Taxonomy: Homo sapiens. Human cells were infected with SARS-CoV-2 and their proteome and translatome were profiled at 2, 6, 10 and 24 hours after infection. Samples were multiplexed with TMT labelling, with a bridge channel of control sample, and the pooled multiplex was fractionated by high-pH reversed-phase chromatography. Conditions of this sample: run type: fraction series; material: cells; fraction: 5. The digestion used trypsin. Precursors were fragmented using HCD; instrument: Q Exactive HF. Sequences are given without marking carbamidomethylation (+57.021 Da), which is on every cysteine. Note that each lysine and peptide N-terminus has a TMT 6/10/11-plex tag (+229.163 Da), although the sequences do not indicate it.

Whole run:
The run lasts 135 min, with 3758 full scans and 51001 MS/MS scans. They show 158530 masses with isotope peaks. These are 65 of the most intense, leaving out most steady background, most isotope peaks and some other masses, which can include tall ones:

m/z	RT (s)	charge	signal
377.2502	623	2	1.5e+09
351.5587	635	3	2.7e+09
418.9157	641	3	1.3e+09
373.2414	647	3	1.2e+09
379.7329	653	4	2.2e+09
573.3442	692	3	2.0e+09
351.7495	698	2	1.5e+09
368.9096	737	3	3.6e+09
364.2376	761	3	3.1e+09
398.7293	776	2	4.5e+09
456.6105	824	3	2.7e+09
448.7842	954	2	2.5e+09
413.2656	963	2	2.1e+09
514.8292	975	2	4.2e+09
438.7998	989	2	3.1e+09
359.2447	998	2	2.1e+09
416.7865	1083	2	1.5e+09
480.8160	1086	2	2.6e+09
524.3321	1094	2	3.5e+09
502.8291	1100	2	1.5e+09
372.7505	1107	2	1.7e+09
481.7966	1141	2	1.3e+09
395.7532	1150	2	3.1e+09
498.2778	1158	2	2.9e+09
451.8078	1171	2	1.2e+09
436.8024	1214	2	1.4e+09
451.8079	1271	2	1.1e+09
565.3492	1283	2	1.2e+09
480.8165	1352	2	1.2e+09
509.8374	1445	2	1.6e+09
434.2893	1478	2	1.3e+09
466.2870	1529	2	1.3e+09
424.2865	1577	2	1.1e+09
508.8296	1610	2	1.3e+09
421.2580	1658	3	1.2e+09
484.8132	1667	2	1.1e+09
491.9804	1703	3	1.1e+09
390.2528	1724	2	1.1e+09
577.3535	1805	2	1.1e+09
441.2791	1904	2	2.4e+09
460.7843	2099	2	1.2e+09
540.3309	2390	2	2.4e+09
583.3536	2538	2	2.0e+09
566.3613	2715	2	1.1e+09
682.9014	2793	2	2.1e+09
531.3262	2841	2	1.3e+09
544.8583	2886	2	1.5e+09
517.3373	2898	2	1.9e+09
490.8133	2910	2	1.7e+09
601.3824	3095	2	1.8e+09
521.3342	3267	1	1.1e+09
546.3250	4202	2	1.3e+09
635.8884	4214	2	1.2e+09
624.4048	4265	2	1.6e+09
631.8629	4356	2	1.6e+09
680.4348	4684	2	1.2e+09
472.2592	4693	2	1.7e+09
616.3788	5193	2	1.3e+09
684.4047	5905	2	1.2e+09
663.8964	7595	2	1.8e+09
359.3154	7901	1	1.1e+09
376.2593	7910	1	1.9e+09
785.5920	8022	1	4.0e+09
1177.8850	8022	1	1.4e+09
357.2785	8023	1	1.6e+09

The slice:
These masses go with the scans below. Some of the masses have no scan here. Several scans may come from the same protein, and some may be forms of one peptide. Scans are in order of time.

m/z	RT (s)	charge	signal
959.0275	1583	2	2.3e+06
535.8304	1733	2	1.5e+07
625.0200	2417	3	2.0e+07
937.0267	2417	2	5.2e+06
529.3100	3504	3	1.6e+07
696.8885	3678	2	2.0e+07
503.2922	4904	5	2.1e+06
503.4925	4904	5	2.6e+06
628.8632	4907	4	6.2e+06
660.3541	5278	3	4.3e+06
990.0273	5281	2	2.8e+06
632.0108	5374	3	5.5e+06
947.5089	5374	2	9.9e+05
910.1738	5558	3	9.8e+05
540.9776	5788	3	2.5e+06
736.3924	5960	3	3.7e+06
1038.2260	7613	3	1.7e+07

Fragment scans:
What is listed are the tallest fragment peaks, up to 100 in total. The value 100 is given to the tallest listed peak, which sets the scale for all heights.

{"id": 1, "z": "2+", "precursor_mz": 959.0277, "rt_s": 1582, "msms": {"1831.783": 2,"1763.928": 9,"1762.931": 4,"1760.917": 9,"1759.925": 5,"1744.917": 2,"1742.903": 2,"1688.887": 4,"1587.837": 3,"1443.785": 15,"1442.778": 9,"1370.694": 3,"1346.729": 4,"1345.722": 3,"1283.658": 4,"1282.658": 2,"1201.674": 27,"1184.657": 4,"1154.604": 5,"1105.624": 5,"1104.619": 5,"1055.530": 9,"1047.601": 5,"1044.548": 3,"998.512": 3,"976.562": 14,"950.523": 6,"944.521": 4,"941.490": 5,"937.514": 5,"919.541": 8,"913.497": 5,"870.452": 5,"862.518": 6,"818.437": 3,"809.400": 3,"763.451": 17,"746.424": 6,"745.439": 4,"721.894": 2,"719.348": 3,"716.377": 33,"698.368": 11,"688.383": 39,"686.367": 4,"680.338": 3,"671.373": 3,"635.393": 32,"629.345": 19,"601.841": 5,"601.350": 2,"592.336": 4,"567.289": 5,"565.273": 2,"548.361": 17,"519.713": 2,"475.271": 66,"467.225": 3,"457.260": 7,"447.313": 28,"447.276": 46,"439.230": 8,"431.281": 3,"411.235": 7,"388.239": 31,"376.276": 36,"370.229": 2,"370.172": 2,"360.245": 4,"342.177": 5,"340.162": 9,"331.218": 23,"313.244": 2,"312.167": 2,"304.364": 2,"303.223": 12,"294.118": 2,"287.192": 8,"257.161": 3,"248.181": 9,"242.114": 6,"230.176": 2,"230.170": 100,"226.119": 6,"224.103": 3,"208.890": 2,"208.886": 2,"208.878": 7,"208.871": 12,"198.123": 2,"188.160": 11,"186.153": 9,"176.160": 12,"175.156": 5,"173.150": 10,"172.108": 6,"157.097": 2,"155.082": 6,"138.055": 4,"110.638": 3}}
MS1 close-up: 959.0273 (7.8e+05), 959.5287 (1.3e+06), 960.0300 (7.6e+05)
Call: TGSPGSPGAGGVQSTAK, confident
From: Cytoplasmic dynein 1 light intermediate chain 2 (DYNC1LI2, O43237)
Assignments:
- internal PG, 155.082
- internal GV, 157.097
- internal GSP-H2O, 224.103
- internal PGA, 226.119
- cleaved tag, 230.170
- internal GSP, 242.114
- a1, 303.223
- b1, 331.218
- internal PGAGG, 340.162
- internal GGVQ, 342.177
- a2, 360.245
- b2-H2O, 370.229
- y1, 376.276
- b2, 388.239
- internal PGAGGV, 439.230
- a3, 447.276
- y2, 447.313
- b3-H2O, 457.260
- internal PGSPGA, 467.225
- b3, 475.271
- y3, 548.361
- y11-H2O++, 592.336
- a5, 601.350
- b5, 629.345
- y4, 635.393
- a6, 688.383
- b6-H2O, 698.368
- b6, 716.377
- y14++, 721.894
- y5-H2O, 745.439
- y5-NH3, 746.424
- y5, 763.451
- y6, 862.518
- b8, 870.452
- a9, 913.497
- y7, 919.541
- b9, 941.490
- y8, 976.562
- b10, 998.512
- y9, 1047.601
- b11, 1055.530
- y10, 1104.619
- y10 M+1, 1105.624
- b12, 1154.604
- y11-NH3, 1184.657
- y11, 1201.674
- b13, 1282.658
- y13, 1345.722
- y13 M+1, 1346.729
- y14, 1442.778
- y14 M+1, 1443.785

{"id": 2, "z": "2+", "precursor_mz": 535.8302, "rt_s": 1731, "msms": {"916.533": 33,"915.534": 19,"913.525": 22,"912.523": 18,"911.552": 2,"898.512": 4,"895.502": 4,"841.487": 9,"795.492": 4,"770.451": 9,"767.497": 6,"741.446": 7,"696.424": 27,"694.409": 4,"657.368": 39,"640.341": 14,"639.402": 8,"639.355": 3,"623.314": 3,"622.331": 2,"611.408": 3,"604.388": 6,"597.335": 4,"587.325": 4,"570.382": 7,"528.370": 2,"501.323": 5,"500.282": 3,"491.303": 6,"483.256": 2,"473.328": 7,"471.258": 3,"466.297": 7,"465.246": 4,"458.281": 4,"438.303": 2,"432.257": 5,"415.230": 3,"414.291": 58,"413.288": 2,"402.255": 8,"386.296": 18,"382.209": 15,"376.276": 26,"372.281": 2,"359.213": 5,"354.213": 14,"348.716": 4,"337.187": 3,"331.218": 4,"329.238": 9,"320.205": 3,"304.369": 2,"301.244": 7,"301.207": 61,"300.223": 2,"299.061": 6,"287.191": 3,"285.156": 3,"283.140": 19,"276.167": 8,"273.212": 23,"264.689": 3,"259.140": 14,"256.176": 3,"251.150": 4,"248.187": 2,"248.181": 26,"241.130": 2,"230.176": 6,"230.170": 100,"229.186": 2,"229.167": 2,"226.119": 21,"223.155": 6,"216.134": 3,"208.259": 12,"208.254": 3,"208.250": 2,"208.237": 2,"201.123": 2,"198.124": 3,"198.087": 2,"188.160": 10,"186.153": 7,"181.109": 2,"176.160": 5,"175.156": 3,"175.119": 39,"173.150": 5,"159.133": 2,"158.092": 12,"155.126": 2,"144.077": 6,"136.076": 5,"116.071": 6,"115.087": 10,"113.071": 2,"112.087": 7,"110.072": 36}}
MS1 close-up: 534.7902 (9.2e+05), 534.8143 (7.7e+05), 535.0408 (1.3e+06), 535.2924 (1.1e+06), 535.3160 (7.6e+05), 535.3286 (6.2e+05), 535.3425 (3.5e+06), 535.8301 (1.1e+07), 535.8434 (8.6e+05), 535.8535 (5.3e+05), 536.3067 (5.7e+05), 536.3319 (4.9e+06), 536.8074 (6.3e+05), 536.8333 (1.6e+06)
Call: AIPQGVTR, confident
From: La-related protein 4 (LARP4, Q71RC2)
Assignments:
- imm. R-NH3, 112.087
- y1-NH3, 158.092
- y1, 175.119
- cleaved tag, 230.170
- y2-NH3, 259.140
- a1, 273.212
- y2, 276.167
- internal PQG, 283.140
- internal QGV, 285.156
- b1, 301.207
- internal PQGV, 382.209
- a2, 386.296
- b2, 414.291
- y4-NH3, 415.230
- y4, 432.257
- internal PQGVT, 483.256
- a4, 611.408
- y6-H2O, 639.355
- b4, 639.402
- y6-NH3, 640.341
- y6, 657.368
- b5, 696.424
- a6, 767.497
- y7, 770.451
- b6, 795.492

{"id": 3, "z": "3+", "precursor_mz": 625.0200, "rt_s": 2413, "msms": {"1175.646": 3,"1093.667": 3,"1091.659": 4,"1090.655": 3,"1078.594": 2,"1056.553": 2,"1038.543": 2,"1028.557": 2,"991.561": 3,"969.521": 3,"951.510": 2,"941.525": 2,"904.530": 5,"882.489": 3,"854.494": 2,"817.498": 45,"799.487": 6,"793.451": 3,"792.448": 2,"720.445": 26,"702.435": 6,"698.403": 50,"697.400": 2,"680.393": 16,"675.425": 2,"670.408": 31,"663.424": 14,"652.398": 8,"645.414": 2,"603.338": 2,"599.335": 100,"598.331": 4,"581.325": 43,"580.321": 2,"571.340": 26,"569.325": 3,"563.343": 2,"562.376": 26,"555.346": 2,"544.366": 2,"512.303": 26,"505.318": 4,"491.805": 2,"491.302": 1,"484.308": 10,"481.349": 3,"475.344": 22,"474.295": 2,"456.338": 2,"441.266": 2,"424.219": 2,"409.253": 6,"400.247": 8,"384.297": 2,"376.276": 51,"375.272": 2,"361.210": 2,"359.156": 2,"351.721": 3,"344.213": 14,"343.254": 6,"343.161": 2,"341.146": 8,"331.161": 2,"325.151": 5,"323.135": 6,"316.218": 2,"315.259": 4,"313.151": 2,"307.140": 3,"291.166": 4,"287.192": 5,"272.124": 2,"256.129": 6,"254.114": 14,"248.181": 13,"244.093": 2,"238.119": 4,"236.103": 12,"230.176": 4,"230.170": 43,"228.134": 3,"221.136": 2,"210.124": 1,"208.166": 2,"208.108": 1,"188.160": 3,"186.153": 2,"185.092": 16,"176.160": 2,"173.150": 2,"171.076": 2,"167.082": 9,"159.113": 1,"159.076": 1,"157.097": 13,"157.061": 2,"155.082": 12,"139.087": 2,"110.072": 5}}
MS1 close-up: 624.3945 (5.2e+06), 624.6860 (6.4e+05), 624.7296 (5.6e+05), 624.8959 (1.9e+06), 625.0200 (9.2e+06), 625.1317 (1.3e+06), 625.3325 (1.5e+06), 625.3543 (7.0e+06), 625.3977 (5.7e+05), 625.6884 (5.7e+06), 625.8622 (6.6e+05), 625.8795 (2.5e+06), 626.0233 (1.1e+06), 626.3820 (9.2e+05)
Call: GGPASVPSSSPGTSVK, confident
From: Cytoplasmic dynein 1 light intermediate chain 2 (DYNC1LI2, O43237)
Assignments:
- internal GP, 155.082
- internal PS-CO, 157.097
- internal AS, 159.076
- internal PS-H2O, 167.082
- internal PS, 185.092
- cleaved tag, 230.170
- internal PAS-H2O, 238.119
- internal PSS-H2O, 254.114
- internal PAS, 256.129
- internal PSS, 272.124
- b1, 287.192
- internal GPAS, 313.151
- a2, 316.218
- internal SPGT, 343.161
- b2, 344.213
- y5-H2O++, 351.721
- internal PSSS, 359.156
- y1, 376.276
- y6-H2O++, 400.247
- y6++, 409.253
- b3, 441.266
- y2, 475.344
- a4, 484.308
- b4, 512.303
- y3-H2O, 544.366
- y3, 562.376
- a5, 571.340
- b5-H2O, 581.325
- b5, 599.335
- y4-H2O, 645.414
- y4, 663.424
- a6, 670.408
- b6-H2O, 680.393
- b6, 698.403
- y5-H2O, 702.435
- y5, 720.445
- y6-H2O, 799.487
- y6, 817.498
- a8, 854.494
- b8, 882.489
- y7, 904.530
- a9, 941.525
- b9-H2O, 951.510
- b9, 969.521
- y8, 991.561
- a10, 1028.557
- b10-H2O, 1038.543
- b10, 1056.553
- y9, 1078.594
- y10, 1175.646

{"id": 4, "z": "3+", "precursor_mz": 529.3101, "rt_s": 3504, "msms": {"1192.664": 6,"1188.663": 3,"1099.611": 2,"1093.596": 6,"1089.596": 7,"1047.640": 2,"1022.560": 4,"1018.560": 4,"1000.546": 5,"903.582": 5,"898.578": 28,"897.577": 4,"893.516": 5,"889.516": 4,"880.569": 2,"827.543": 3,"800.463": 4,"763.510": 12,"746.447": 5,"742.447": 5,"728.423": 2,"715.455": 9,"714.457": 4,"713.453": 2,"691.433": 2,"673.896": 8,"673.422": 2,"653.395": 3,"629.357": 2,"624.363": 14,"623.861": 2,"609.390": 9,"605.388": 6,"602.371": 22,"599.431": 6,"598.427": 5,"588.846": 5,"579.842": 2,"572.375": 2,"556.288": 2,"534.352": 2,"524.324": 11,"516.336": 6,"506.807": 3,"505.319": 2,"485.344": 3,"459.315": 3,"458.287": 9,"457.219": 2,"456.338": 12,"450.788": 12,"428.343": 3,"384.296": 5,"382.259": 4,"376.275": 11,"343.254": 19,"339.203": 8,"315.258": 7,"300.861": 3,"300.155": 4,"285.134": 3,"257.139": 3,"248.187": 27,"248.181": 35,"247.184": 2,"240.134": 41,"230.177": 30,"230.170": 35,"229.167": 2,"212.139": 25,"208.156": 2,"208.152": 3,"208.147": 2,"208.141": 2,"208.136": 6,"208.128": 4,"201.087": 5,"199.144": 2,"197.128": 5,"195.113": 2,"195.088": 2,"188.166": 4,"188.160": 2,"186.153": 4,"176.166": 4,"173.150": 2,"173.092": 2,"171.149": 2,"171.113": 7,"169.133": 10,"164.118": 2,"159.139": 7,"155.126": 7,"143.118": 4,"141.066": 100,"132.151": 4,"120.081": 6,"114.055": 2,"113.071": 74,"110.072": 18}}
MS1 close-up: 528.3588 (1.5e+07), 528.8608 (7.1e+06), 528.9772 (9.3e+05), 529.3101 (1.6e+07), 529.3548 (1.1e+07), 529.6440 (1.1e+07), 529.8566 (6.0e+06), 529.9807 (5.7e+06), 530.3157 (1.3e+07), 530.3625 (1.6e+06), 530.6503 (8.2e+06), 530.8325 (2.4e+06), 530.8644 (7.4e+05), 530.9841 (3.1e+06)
Call: no peptide assigned

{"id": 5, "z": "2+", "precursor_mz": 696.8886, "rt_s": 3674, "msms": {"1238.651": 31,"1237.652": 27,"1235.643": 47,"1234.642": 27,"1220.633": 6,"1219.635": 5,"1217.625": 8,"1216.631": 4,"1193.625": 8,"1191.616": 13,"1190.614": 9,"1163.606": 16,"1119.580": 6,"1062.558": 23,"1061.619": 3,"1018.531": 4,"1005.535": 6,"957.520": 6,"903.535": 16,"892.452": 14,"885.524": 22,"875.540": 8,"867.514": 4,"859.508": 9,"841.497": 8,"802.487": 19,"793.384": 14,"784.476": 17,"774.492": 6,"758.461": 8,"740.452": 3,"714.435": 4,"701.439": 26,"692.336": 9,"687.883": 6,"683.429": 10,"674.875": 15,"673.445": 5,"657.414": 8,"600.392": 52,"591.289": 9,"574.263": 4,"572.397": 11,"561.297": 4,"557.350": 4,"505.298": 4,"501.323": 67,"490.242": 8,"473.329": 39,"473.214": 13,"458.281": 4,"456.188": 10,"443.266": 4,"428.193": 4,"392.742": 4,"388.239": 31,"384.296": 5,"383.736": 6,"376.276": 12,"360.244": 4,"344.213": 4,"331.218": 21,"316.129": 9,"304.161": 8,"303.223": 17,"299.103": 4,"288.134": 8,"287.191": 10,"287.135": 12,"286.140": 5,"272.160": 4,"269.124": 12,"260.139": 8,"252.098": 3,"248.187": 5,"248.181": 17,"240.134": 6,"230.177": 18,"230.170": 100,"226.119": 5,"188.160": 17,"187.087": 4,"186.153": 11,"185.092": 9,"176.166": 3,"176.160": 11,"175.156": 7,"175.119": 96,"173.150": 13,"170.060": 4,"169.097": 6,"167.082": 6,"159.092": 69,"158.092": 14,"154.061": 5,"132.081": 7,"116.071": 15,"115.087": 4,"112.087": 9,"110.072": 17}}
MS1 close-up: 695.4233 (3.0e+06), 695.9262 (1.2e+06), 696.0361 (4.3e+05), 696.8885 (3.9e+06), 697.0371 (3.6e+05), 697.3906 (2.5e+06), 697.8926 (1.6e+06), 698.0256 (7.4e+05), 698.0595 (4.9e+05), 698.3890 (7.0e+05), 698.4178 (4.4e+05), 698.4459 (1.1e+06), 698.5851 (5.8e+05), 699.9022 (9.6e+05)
Call: TGLVTTTWER, confident
From: DCC-interacting protein 13-beta (APPL2, Q8NEU8)
Assignments:
- imm. R-NH3, 112.087
- y1-NH3, 158.092
- imm. W, 159.092
- y1, 175.119
- cleaved tag, 230.170
- internal TW-CO, 260.139
- y2-NH3, 287.135
- internal TW, 288.134
- a1, 303.223
- y2, 304.161
- internal WE, 316.129
- b1, 331.218
- a2, 360.244
- b2, 388.239
- y3-NH3, 473.214
- a3, 473.329
- y3, 490.242
- b3, 501.323
- a4, 572.397
- y4-NH3, 574.263
- y4, 591.289
- b4, 600.392
- a5, 673.445
- b5-H2O, 683.429
- parent-H2O++, 687.883
- y5, 692.336
- b5, 701.439
- a6, 774.492
- b6-H2O, 784.476
- y6, 793.384
- b6, 802.487
- a7, 875.540
- b7-H2O, 885.524
- y7, 892.452
- b7, 903.535
- y8, 1005.535
- y9, 1062.558

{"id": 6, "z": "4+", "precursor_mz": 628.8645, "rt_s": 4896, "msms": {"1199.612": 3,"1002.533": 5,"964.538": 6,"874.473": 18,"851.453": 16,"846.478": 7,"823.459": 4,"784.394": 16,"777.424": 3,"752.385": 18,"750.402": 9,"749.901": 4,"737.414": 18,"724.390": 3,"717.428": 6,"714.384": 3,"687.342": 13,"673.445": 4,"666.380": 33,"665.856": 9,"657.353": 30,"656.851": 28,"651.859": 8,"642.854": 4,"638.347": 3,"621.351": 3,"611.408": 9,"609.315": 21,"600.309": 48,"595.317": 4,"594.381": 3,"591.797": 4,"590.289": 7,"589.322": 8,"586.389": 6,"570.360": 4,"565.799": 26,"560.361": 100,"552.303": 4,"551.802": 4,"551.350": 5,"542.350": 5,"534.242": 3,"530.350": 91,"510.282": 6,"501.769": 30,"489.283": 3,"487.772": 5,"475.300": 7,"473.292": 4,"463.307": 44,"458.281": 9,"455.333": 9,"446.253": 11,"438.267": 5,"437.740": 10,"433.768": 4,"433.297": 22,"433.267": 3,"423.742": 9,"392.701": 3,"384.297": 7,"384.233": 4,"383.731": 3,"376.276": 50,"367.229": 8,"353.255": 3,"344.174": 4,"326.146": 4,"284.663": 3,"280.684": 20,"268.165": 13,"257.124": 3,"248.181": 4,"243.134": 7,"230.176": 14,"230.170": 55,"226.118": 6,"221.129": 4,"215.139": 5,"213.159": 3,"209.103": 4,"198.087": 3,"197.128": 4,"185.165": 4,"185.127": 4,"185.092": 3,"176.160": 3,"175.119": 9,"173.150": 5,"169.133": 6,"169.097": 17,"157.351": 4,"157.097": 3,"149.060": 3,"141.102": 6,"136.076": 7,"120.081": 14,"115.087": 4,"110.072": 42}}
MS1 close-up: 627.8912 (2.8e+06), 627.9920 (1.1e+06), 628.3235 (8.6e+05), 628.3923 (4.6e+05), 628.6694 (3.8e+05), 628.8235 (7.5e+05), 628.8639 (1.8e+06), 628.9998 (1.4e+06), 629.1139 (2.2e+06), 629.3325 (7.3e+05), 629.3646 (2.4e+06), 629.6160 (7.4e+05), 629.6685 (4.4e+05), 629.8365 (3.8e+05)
Call: HALDAHQQSIPAVLEIPSK, confident
From: V-type proton ATPase subunit F (ATP6V1F, Q16864)
Assignments:
- imm. H, 110.072
- internal PA-CO, 141.102
- internal PS-CO, 157.097
- internal PA, 169.097
- internal PS, 185.092
- internal AL, 185.127
- internal VL-CO, 185.165
- internal AH, 209.103
- internal VL, 213.159
- internal LE-CO, 215.139
- cleaved tag, 230.170
- internal LE, 243.134
- internal QQ, 257.124
- internal PAV, 268.165
- y3++, 280.684
- b1, 367.229
- y1, 376.276
- b6++, 437.740
- b2, 438.267
- y2, 463.307
- b7++, 501.769
- y3-H2O, 542.350
- b3, 551.350
- y3, 560.361
- b8++, 565.799
- b9-H2O++, 600.309
- b9++, 609.315
- b10-H2O++, 656.851
- b10-H2O++ M+1, 657.353
- b10++, 665.856
- b4, 666.380
- y4, 673.445
- b11++, 714.384
- b5, 737.414
- b12++, 749.901
- a6, 846.478
- b6, 874.473
- b7, 1002.533
- b9-H2O, 1199.612

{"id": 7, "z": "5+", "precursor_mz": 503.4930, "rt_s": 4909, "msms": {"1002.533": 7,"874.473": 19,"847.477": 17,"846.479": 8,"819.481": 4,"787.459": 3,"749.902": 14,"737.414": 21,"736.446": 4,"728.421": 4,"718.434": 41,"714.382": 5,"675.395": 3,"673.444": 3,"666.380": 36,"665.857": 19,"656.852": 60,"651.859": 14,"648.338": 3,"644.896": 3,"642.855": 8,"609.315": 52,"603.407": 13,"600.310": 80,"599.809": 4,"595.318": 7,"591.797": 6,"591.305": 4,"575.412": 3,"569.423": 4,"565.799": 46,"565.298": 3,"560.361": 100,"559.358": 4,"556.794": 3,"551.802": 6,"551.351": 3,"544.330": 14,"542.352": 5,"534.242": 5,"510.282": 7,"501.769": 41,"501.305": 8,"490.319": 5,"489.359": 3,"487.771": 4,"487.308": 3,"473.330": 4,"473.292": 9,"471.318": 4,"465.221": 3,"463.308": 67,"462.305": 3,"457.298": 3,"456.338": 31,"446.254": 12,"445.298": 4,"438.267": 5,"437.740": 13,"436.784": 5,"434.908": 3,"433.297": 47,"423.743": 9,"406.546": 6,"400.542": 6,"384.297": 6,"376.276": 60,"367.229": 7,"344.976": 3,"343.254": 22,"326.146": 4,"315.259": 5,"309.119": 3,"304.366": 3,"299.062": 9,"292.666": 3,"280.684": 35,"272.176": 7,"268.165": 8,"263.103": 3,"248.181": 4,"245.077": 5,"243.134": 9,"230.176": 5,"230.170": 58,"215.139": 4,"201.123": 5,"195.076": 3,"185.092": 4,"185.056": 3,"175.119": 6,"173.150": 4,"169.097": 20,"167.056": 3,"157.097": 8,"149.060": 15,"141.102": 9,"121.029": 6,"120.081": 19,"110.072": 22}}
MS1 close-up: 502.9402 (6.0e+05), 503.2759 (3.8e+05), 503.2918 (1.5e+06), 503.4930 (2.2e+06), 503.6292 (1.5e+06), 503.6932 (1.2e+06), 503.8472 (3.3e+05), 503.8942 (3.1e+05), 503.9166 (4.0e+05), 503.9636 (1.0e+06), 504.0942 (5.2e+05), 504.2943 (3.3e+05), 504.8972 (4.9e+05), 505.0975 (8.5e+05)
Call: HALDAHQQSIPAVLEIPSK at M+1, confident
From: V-type proton ATPase subunit F (ATP6V1F, Q16864)
Assignments:
- imm. H, 110.072
- internal PA-CO, 141.102
- internal PS-CO, 157.097
- internal PA, 169.097
- internal PS, 185.092
- internal SI, 201.123
- internal LE-CO, 215.139
- cleaved tag, 230.170
- internal LE, 243.134
- internal PAV, 268.165
- y3++, 280.684
- b1, 367.229
- y1, 376.276
- b9+++, 406.546
- b6++, 437.740
- b2, 438.267
- y2-H2O, 445.298
- y2, 463.308
- internal AHQQ, 465.221
- b7++, 501.769
- y3-H2O, 542.352
- b3, 551.351
- b8-H2O++, 556.794
- y3, 560.361
- b8++, 565.799
- b9-H2O++, 600.310
- b9++, 609.315
- b10-H2O++, 656.852
- b10++, 665.857
- b4, 666.380
- y4, 673.444
- b11++, 714.382
- b5, 737.414
- b12++, 749.902
- a6, 846.479
- a6 M+1, 847.477
- b6, 874.473
- b7, 1002.533

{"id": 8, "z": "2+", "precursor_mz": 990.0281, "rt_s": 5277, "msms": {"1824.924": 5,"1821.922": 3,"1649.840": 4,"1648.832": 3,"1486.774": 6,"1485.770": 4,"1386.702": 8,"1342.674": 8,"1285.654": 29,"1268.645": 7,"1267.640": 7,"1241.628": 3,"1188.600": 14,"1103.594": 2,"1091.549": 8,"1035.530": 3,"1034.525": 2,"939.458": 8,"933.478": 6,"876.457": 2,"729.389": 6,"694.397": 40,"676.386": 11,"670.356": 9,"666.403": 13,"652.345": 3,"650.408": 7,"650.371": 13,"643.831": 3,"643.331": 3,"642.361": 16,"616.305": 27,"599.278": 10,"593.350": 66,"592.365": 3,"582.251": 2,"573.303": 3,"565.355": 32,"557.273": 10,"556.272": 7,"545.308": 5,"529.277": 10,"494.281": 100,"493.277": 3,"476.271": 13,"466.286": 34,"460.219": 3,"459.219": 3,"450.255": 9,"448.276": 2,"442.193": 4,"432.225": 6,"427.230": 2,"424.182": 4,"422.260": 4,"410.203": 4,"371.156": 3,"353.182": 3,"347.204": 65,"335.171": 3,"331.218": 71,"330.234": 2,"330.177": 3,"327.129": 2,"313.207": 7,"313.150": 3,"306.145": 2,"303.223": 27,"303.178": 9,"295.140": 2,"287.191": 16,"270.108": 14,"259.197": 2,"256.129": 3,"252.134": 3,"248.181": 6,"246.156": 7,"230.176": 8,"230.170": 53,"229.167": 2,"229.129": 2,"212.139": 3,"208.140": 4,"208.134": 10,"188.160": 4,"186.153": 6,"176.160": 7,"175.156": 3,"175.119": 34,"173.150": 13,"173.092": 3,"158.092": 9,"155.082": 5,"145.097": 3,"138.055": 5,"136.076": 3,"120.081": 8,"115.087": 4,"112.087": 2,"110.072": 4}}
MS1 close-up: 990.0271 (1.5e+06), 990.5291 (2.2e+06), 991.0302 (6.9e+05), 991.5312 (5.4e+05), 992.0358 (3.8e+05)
Call: TYVTPPGTGFLPGDTAR, confident
From: tRNA N6-adenosine threonylcarbamoyltransferase (OSGEP, Q9NPF4)
Assignments:
- imm. R-NH3, 112.087
- imm. F, 120.081
- imm. Y, 136.076
- internal TA-CO, 145.097
- internal PG, 155.082
- y1-NH3, 158.092
- internal TA, 173.092
- y1, 175.119
- y2-NH3, 229.129
- cleaved tag, 230.170
- y2, 246.156
- internal PPG, 252.134
- internal PGT, 256.129
- internal PGD, 270.108
- a1, 303.223
- internal TGF, 306.145
- internal PGTG, 313.150
- y3-NH3, 330.177
- b1, 331.218
- y3, 347.204
- internal TPPG, 353.182
- internal PGDT, 371.156
- internal PPGTG, 410.203
- internal PGDTA, 442.193
- internal PGTGF, 460.219
- a2, 466.286
- b2-H2O, 476.271
- b2, 494.281
- internal PPGTGF, 557.273
- a3, 565.355
- internal PGTGFL, 573.303
- b3, 593.350
- y6-NH3, 599.278
- y6, 616.305
- y13++, 643.331
- y13++ M+1, 643.831
- a4, 666.403
- b4-H2O, 676.386
- b4, 694.397
- y7, 729.389
- y8, 876.457
- y9, 933.478
- y10, 1034.525
- y10 M+1, 1035.530
- y11, 1091.549
- b9, 1103.594
- y12, 1188.600
- y13-H2O, 1267.640
- y13-H2O M+1, 1268.645
- y13, 1285.654
- y14, 1386.702
- y15, 1485.770
- y15 M+1, 1486.774
- y16, 1648.832
- y16 M+1, 1649.840

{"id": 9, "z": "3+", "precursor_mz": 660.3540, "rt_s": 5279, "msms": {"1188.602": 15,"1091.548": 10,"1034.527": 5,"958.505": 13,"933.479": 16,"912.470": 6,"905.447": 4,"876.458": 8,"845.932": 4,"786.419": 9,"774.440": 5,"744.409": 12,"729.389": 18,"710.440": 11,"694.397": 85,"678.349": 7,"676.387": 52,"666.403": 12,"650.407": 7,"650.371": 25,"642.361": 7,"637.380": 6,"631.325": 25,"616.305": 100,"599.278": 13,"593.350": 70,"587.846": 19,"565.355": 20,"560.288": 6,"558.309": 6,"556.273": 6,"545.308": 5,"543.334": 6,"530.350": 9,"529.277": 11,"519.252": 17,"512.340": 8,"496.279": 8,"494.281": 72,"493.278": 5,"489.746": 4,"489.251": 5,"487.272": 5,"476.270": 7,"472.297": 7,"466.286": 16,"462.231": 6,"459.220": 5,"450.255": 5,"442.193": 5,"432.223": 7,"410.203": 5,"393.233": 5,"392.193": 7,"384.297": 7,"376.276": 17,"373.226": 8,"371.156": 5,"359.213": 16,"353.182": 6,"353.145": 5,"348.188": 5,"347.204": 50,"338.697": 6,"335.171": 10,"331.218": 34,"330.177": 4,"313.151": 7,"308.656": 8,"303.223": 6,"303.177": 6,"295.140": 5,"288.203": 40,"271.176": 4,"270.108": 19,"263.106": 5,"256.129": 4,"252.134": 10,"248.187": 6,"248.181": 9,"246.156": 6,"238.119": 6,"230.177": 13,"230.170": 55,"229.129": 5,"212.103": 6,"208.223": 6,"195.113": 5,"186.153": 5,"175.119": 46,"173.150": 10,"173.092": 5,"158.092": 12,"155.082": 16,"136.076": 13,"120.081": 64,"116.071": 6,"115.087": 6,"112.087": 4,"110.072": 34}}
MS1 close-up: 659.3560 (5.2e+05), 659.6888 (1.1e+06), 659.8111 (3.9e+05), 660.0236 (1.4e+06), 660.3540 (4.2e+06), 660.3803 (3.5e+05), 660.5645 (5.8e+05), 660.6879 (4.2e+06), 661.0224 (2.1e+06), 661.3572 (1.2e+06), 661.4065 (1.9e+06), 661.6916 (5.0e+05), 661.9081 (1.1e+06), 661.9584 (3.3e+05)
The same neutral mass as scan 8, at another charge and at about the same time. Recurring here: scan 8's y3, y6, y7, y8, y9, y10, y11 and y12.
Call: TYVTPPGTGFLPGDTAR, confident
From: tRNA N6-adenosine threonylcarbamoyltransferase (OSGEP, Q9NPF4)
Assignments:
- imm. R-NH3, 112.087
- imm. F, 120.081
- imm. Y, 136.076
- internal PG, 155.082
- y1-NH3, 158.092
- internal TA, 173.092
- y1, 175.119
- internal PP, 195.113
- y2-NH3, 229.129
- cleaved tag, 230.170
- internal PGT-H2O, 238.119
- y2, 246.156
- internal PPG, 252.134
- internal PGT, 256.129
- internal PGD, 270.108
- a1, 303.223
- y6++, 308.656
- internal PGTG, 313.151
- y3-NH3, 330.177
- b1, 331.218
- y3, 347.204
- internal TPPG, 353.182
- internal PGDT, 371.156
- internal PPGTG, 410.203
- internal PGDTA, 442.193
- y4, 462.231
- a2, 466.286
- b2-H2O, 476.270
- b2, 494.281
- y5, 519.252
- a3, 565.355
- b3, 593.350
- y6-NH3, 599.278
- y6, 616.305
- a4, 666.403
- b4-H2O, 676.387
- b4, 694.397
- y7, 729.389
- y8, 876.458
- y9, 933.479
- y10, 1034.527
- y11, 1091.548
- y12, 1188.602

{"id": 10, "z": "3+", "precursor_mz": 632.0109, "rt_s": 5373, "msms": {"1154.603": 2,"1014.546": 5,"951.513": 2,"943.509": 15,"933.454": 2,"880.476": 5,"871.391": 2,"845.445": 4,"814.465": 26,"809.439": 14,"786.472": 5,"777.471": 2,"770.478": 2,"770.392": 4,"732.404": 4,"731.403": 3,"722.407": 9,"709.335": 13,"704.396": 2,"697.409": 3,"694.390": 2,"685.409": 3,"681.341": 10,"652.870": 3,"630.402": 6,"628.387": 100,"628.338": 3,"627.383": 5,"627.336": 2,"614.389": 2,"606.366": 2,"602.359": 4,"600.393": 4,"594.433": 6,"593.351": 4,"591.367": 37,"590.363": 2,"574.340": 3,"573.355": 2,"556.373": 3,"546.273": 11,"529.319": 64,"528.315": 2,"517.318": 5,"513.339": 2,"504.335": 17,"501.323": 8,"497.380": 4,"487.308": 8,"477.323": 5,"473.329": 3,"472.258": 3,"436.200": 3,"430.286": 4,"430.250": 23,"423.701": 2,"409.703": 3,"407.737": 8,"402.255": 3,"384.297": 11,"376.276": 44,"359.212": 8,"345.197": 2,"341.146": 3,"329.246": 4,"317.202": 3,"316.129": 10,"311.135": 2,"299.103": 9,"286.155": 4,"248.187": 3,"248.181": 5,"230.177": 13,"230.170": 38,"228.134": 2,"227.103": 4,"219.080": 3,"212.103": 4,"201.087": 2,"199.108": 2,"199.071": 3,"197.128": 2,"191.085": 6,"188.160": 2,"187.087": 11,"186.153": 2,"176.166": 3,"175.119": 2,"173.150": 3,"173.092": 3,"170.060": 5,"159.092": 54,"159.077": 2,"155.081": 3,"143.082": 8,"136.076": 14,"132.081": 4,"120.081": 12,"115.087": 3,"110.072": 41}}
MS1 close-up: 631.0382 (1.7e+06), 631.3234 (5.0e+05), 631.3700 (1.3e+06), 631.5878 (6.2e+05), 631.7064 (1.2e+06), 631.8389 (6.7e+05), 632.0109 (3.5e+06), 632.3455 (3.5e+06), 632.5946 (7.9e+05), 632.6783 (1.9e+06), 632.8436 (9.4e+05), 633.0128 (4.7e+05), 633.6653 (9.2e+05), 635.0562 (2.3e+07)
Call: EAVVWEAASMSQK, confident
From: Nucleolar protein 6 (NOL6, Q9H6R4)
Assignments:
- internal AA-CO, 115.087
- internal AA, 143.082
- internal AS, 159.077
- imm. W, 159.092
- internal EA-CO, 173.092
- internal SM-CO, 191.085
- internal EA, 201.087
- internal SM, 219.080
- cleaved tag, 230.170
- internal VW, 286.155
- internal WE, 316.129
- b1, 359.212
- y1, 376.276
- a2, 402.255
- b2, 430.250
- y2-NH3, 487.308
- a3, 501.323
- y2, 504.335
- b3, 529.319
- y3-H2O, 573.355
- y3-NH3, 574.340
- y3, 591.367
- a4, 600.393
- b4, 628.387
- y4-H2O, 704.396
- y4, 722.407
- a5, 786.472
- y5, 809.439
- b5, 814.465
- y6, 880.476
- b6, 943.509
- y7, 951.513
- b7, 1014.546
- b9-H2O, 1154.603

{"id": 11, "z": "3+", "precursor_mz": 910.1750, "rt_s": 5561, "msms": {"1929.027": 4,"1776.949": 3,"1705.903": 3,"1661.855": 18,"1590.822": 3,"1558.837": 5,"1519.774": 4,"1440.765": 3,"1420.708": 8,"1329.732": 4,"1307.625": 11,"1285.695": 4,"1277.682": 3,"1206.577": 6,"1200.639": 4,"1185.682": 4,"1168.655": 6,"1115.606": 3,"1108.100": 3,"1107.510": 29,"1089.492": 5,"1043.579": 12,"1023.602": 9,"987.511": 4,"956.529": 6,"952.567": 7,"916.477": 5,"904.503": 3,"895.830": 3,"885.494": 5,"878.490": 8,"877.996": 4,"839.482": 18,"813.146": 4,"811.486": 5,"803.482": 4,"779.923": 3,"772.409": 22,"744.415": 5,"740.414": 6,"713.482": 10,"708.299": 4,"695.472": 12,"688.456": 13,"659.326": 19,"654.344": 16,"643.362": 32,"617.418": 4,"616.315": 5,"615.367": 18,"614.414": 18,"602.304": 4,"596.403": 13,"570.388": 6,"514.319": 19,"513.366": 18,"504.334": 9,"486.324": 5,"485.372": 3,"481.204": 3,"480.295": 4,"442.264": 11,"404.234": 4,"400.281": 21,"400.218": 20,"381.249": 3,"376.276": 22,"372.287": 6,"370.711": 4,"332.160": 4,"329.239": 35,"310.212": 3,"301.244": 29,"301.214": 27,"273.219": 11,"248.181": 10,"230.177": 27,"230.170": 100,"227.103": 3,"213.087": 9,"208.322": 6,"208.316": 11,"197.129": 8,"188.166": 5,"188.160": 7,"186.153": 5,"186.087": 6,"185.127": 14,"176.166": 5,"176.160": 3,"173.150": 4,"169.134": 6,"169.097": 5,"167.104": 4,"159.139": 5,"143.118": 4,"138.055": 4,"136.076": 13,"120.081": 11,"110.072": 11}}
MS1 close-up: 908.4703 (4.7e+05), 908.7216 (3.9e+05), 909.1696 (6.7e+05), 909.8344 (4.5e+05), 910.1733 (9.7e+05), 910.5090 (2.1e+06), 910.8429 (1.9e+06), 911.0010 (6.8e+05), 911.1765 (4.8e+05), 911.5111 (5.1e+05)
Call: VANEPVLAFTQGSPERDALQK, confident
From: Delta-1-pyrroline-5-carboxylate dehydrogenase, mitochondrial (ALDH4A1, P30038)
Assignments:
- imm. F, 120.081
- cleaved tag, 230.170
- a1, 301.244
- internal PVL, 310.212
- b1, 329.239
- y1, 376.276
- internal PVLA, 381.249
- y6++, 480.295
- a3, 486.324
- y2, 504.334
- b3, 514.319
- a4, 615.367
- y3, 617.418
- b4, 643.362
- y4, 688.456
- b5, 740.414
- y12++, 779.923
- y5, 803.482
- a6, 811.486
- b6, 839.482
- parent-NH3+++, 904.503
- b7, 952.567
- b8, 1023.602
- y17++, 1043.579
- y18++, 1108.100
- y8-NH3, 1168.655
- y8, 1185.682
- y20++, 1200.639
- y10, 1329.732
- y11-NH3, 1440.765
- y12, 1558.837
- y13, 1705.903
- y14, 1776.949

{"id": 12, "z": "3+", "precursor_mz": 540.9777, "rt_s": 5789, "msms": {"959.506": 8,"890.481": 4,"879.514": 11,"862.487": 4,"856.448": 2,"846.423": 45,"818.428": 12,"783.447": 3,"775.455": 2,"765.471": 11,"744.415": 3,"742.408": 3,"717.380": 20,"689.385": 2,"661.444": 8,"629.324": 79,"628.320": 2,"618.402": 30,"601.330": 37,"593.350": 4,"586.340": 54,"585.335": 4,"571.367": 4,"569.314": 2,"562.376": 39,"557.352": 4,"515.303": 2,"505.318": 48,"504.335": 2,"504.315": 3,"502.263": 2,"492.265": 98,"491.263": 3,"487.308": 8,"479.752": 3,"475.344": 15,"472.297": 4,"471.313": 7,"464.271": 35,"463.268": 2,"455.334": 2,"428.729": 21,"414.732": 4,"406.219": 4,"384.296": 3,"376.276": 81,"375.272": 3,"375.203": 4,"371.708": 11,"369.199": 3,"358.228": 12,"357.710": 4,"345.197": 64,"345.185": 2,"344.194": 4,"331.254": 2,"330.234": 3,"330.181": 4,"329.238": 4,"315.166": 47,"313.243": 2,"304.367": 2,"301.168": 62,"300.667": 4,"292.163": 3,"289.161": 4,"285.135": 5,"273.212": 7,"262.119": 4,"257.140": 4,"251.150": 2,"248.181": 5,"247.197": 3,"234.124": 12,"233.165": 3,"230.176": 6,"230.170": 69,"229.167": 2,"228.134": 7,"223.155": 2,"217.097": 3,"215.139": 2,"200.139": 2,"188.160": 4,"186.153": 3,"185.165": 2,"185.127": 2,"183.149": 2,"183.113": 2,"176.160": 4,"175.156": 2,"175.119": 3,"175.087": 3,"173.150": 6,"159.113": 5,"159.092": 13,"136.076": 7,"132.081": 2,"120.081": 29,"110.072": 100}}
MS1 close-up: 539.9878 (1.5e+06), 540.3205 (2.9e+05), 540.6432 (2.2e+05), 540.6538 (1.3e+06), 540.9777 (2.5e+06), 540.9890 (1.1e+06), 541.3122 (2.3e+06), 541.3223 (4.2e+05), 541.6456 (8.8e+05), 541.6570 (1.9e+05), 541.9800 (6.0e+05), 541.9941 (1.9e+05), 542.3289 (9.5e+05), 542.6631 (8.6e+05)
Call: DFHINFLEK, confident
From: Alanine aminotransferase 2 (GPT2, Q8TD30)
Assignments:
- imm. H, 110.072
- imm. F, 120.081
- internal IN-CO, 200.139
- internal HI-CO, 223.155
- internal IN, 228.134
- cleaved tag, 230.170
- internal NF-CO, 234.124
- internal HI, 251.150
- internal FH-CO, 257.140
- internal NF, 262.119
- internal FH, 285.135
- b3++, 315.166
- b1, 345.197
- b4++, 371.708
- internal INF, 375.203
- y1, 376.276
- b5++, 428.729
- a2, 464.271
- y2-H2O, 487.308
- b2, 492.265
- b6++, 502.263
- y2, 505.318
- a3, 601.330
- y3, 618.402
- b3, 629.324
- b4, 742.408
- y4, 765.471
- b5, 856.448
- y5-NH3, 862.487
- y5, 879.514
Probably mixed in: QLDMELVSVK, charge 3, m/z 540.65; its peaks: b2 471.313, y2 475.344, y3 562.376, b3 586.340, y4 661.444, b4 717.380, b5 846.423, b6 959.506

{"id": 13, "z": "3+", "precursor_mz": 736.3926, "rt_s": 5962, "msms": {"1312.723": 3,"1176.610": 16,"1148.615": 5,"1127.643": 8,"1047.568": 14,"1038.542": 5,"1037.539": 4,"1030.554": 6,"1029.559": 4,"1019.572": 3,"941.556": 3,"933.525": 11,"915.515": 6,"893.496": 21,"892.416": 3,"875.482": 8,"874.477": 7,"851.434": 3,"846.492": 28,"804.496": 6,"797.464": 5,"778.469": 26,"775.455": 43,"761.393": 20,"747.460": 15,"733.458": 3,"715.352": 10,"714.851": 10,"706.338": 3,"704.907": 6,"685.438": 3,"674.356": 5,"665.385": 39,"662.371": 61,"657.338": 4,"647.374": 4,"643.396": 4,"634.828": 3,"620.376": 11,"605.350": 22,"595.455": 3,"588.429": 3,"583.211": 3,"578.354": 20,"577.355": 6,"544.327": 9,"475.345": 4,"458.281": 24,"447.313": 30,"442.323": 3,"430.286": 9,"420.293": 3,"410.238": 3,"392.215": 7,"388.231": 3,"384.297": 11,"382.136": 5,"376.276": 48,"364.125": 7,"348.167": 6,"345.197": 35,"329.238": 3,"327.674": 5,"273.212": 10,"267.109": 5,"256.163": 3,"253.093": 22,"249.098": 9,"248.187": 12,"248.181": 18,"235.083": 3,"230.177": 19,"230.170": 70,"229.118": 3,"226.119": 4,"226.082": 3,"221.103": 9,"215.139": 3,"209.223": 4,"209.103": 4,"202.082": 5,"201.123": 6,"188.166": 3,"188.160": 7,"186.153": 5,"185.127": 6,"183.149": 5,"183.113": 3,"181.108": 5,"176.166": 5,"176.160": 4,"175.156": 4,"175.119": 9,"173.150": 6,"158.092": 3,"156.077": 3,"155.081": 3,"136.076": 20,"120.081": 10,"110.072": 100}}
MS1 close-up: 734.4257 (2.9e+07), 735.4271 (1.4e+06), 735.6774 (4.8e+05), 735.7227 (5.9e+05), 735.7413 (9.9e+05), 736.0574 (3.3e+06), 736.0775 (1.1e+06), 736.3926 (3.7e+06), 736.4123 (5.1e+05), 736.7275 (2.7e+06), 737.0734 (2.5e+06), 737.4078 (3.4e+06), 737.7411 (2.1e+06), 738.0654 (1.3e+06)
Call: DLFGLASNEHDLSMAK at M+1, confident
From: DCC-interacting protein 13-beta (APPL2, Q8NEU8)
Assignments:
- imm. H, 110.072
- imm. F, 120.081
- internal LS-H2O, 183.113
- internal LA, 185.127
- internal LS, 201.123
- internal SN, 202.082
- internal DL, 229.118
- cleaved tag, 230.170
- internal EH-H2O, 249.098
- internal HD, 253.093
- internal EH, 267.109
- b1, 345.197
- internal EHD-H2O, 364.125
- y1, 376.276
- internal EHD, 382.136
- a2, 430.286
- y2, 447.313
- b2, 458.281
- a3, 577.355
- y3, 578.354
- b3, 605.350
- y4-H2O, 647.374
- b10++, 657.338
- b4, 662.371
- y4, 665.385
- b11-NH3++, 706.338
- b11++, 714.851
- b11++ M+1, 715.352
- a5, 747.460
- b5, 775.455
- y5, 778.469
- b6, 846.492
- y6-H2O, 875.482
- y6, 893.496
- b7-H2O, 915.515
- b7, 933.525
- a8, 1019.572
- b8-H2O, 1029.559
- y7, 1030.554
- b8, 1047.568
- a9, 1148.615
- b9, 1176.610

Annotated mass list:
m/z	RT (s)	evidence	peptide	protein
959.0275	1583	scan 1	TGSPGSPGAGGVQSTAK	DYNC1LI2
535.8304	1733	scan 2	AIPQGVTR	LARP4
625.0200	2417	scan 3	GGPASVPSSSPGTSVK	DYNC1LI2
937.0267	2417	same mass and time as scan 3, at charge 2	GGPASVPSSSPGTSVK	DYNC1LI2
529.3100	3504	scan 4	not assigned	-
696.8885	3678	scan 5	TGLVTTTWER	APPL2
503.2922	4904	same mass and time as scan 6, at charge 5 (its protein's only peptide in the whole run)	HALDAHQQSIPAVLEIPSK	ATP6V1F (rests on one peptide)
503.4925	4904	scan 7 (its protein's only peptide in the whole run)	HALDAHQQSIPAVLEIPSK at M+1	ATP6V1F (rests on one peptide)
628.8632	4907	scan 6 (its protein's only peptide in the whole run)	HALDAHQQSIPAVLEIPSK	ATP6V1F (rests on one peptide)
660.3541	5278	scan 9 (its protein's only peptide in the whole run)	TYVTPPGTGFLPGDTAR	OSGEP (rests on one peptide)
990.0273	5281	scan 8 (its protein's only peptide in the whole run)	TYVTPPGTGFLPGDTAR	OSGEP (rests on one peptide)
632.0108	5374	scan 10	EAVVWEAASMSQK	NOL6
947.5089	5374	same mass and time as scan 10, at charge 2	EAVVWEAASMSQK	NOL6
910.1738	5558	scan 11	VANEPVLAFTQGSPERDALQK	ALDH4A1
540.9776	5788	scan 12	DFHINFLEK	GPT2
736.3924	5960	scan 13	DLFGLASNEHDLSMAK at M+1	APPL2
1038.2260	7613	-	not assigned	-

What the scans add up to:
- Scans 1 and 3: 2 peptides of Cytoplasmic dynein 1 light intermediate chain 2 (DYNC1LI2, O43237). These scans cover residues 398-413 and 441-457 of its 492 residues.
- Scans 5 and 13: 2 peptides of DCC-interacting protein 13-beta (APPL2, Q8NEU8). These scans cover residues 131-146 and 290-299 of its 664 residues.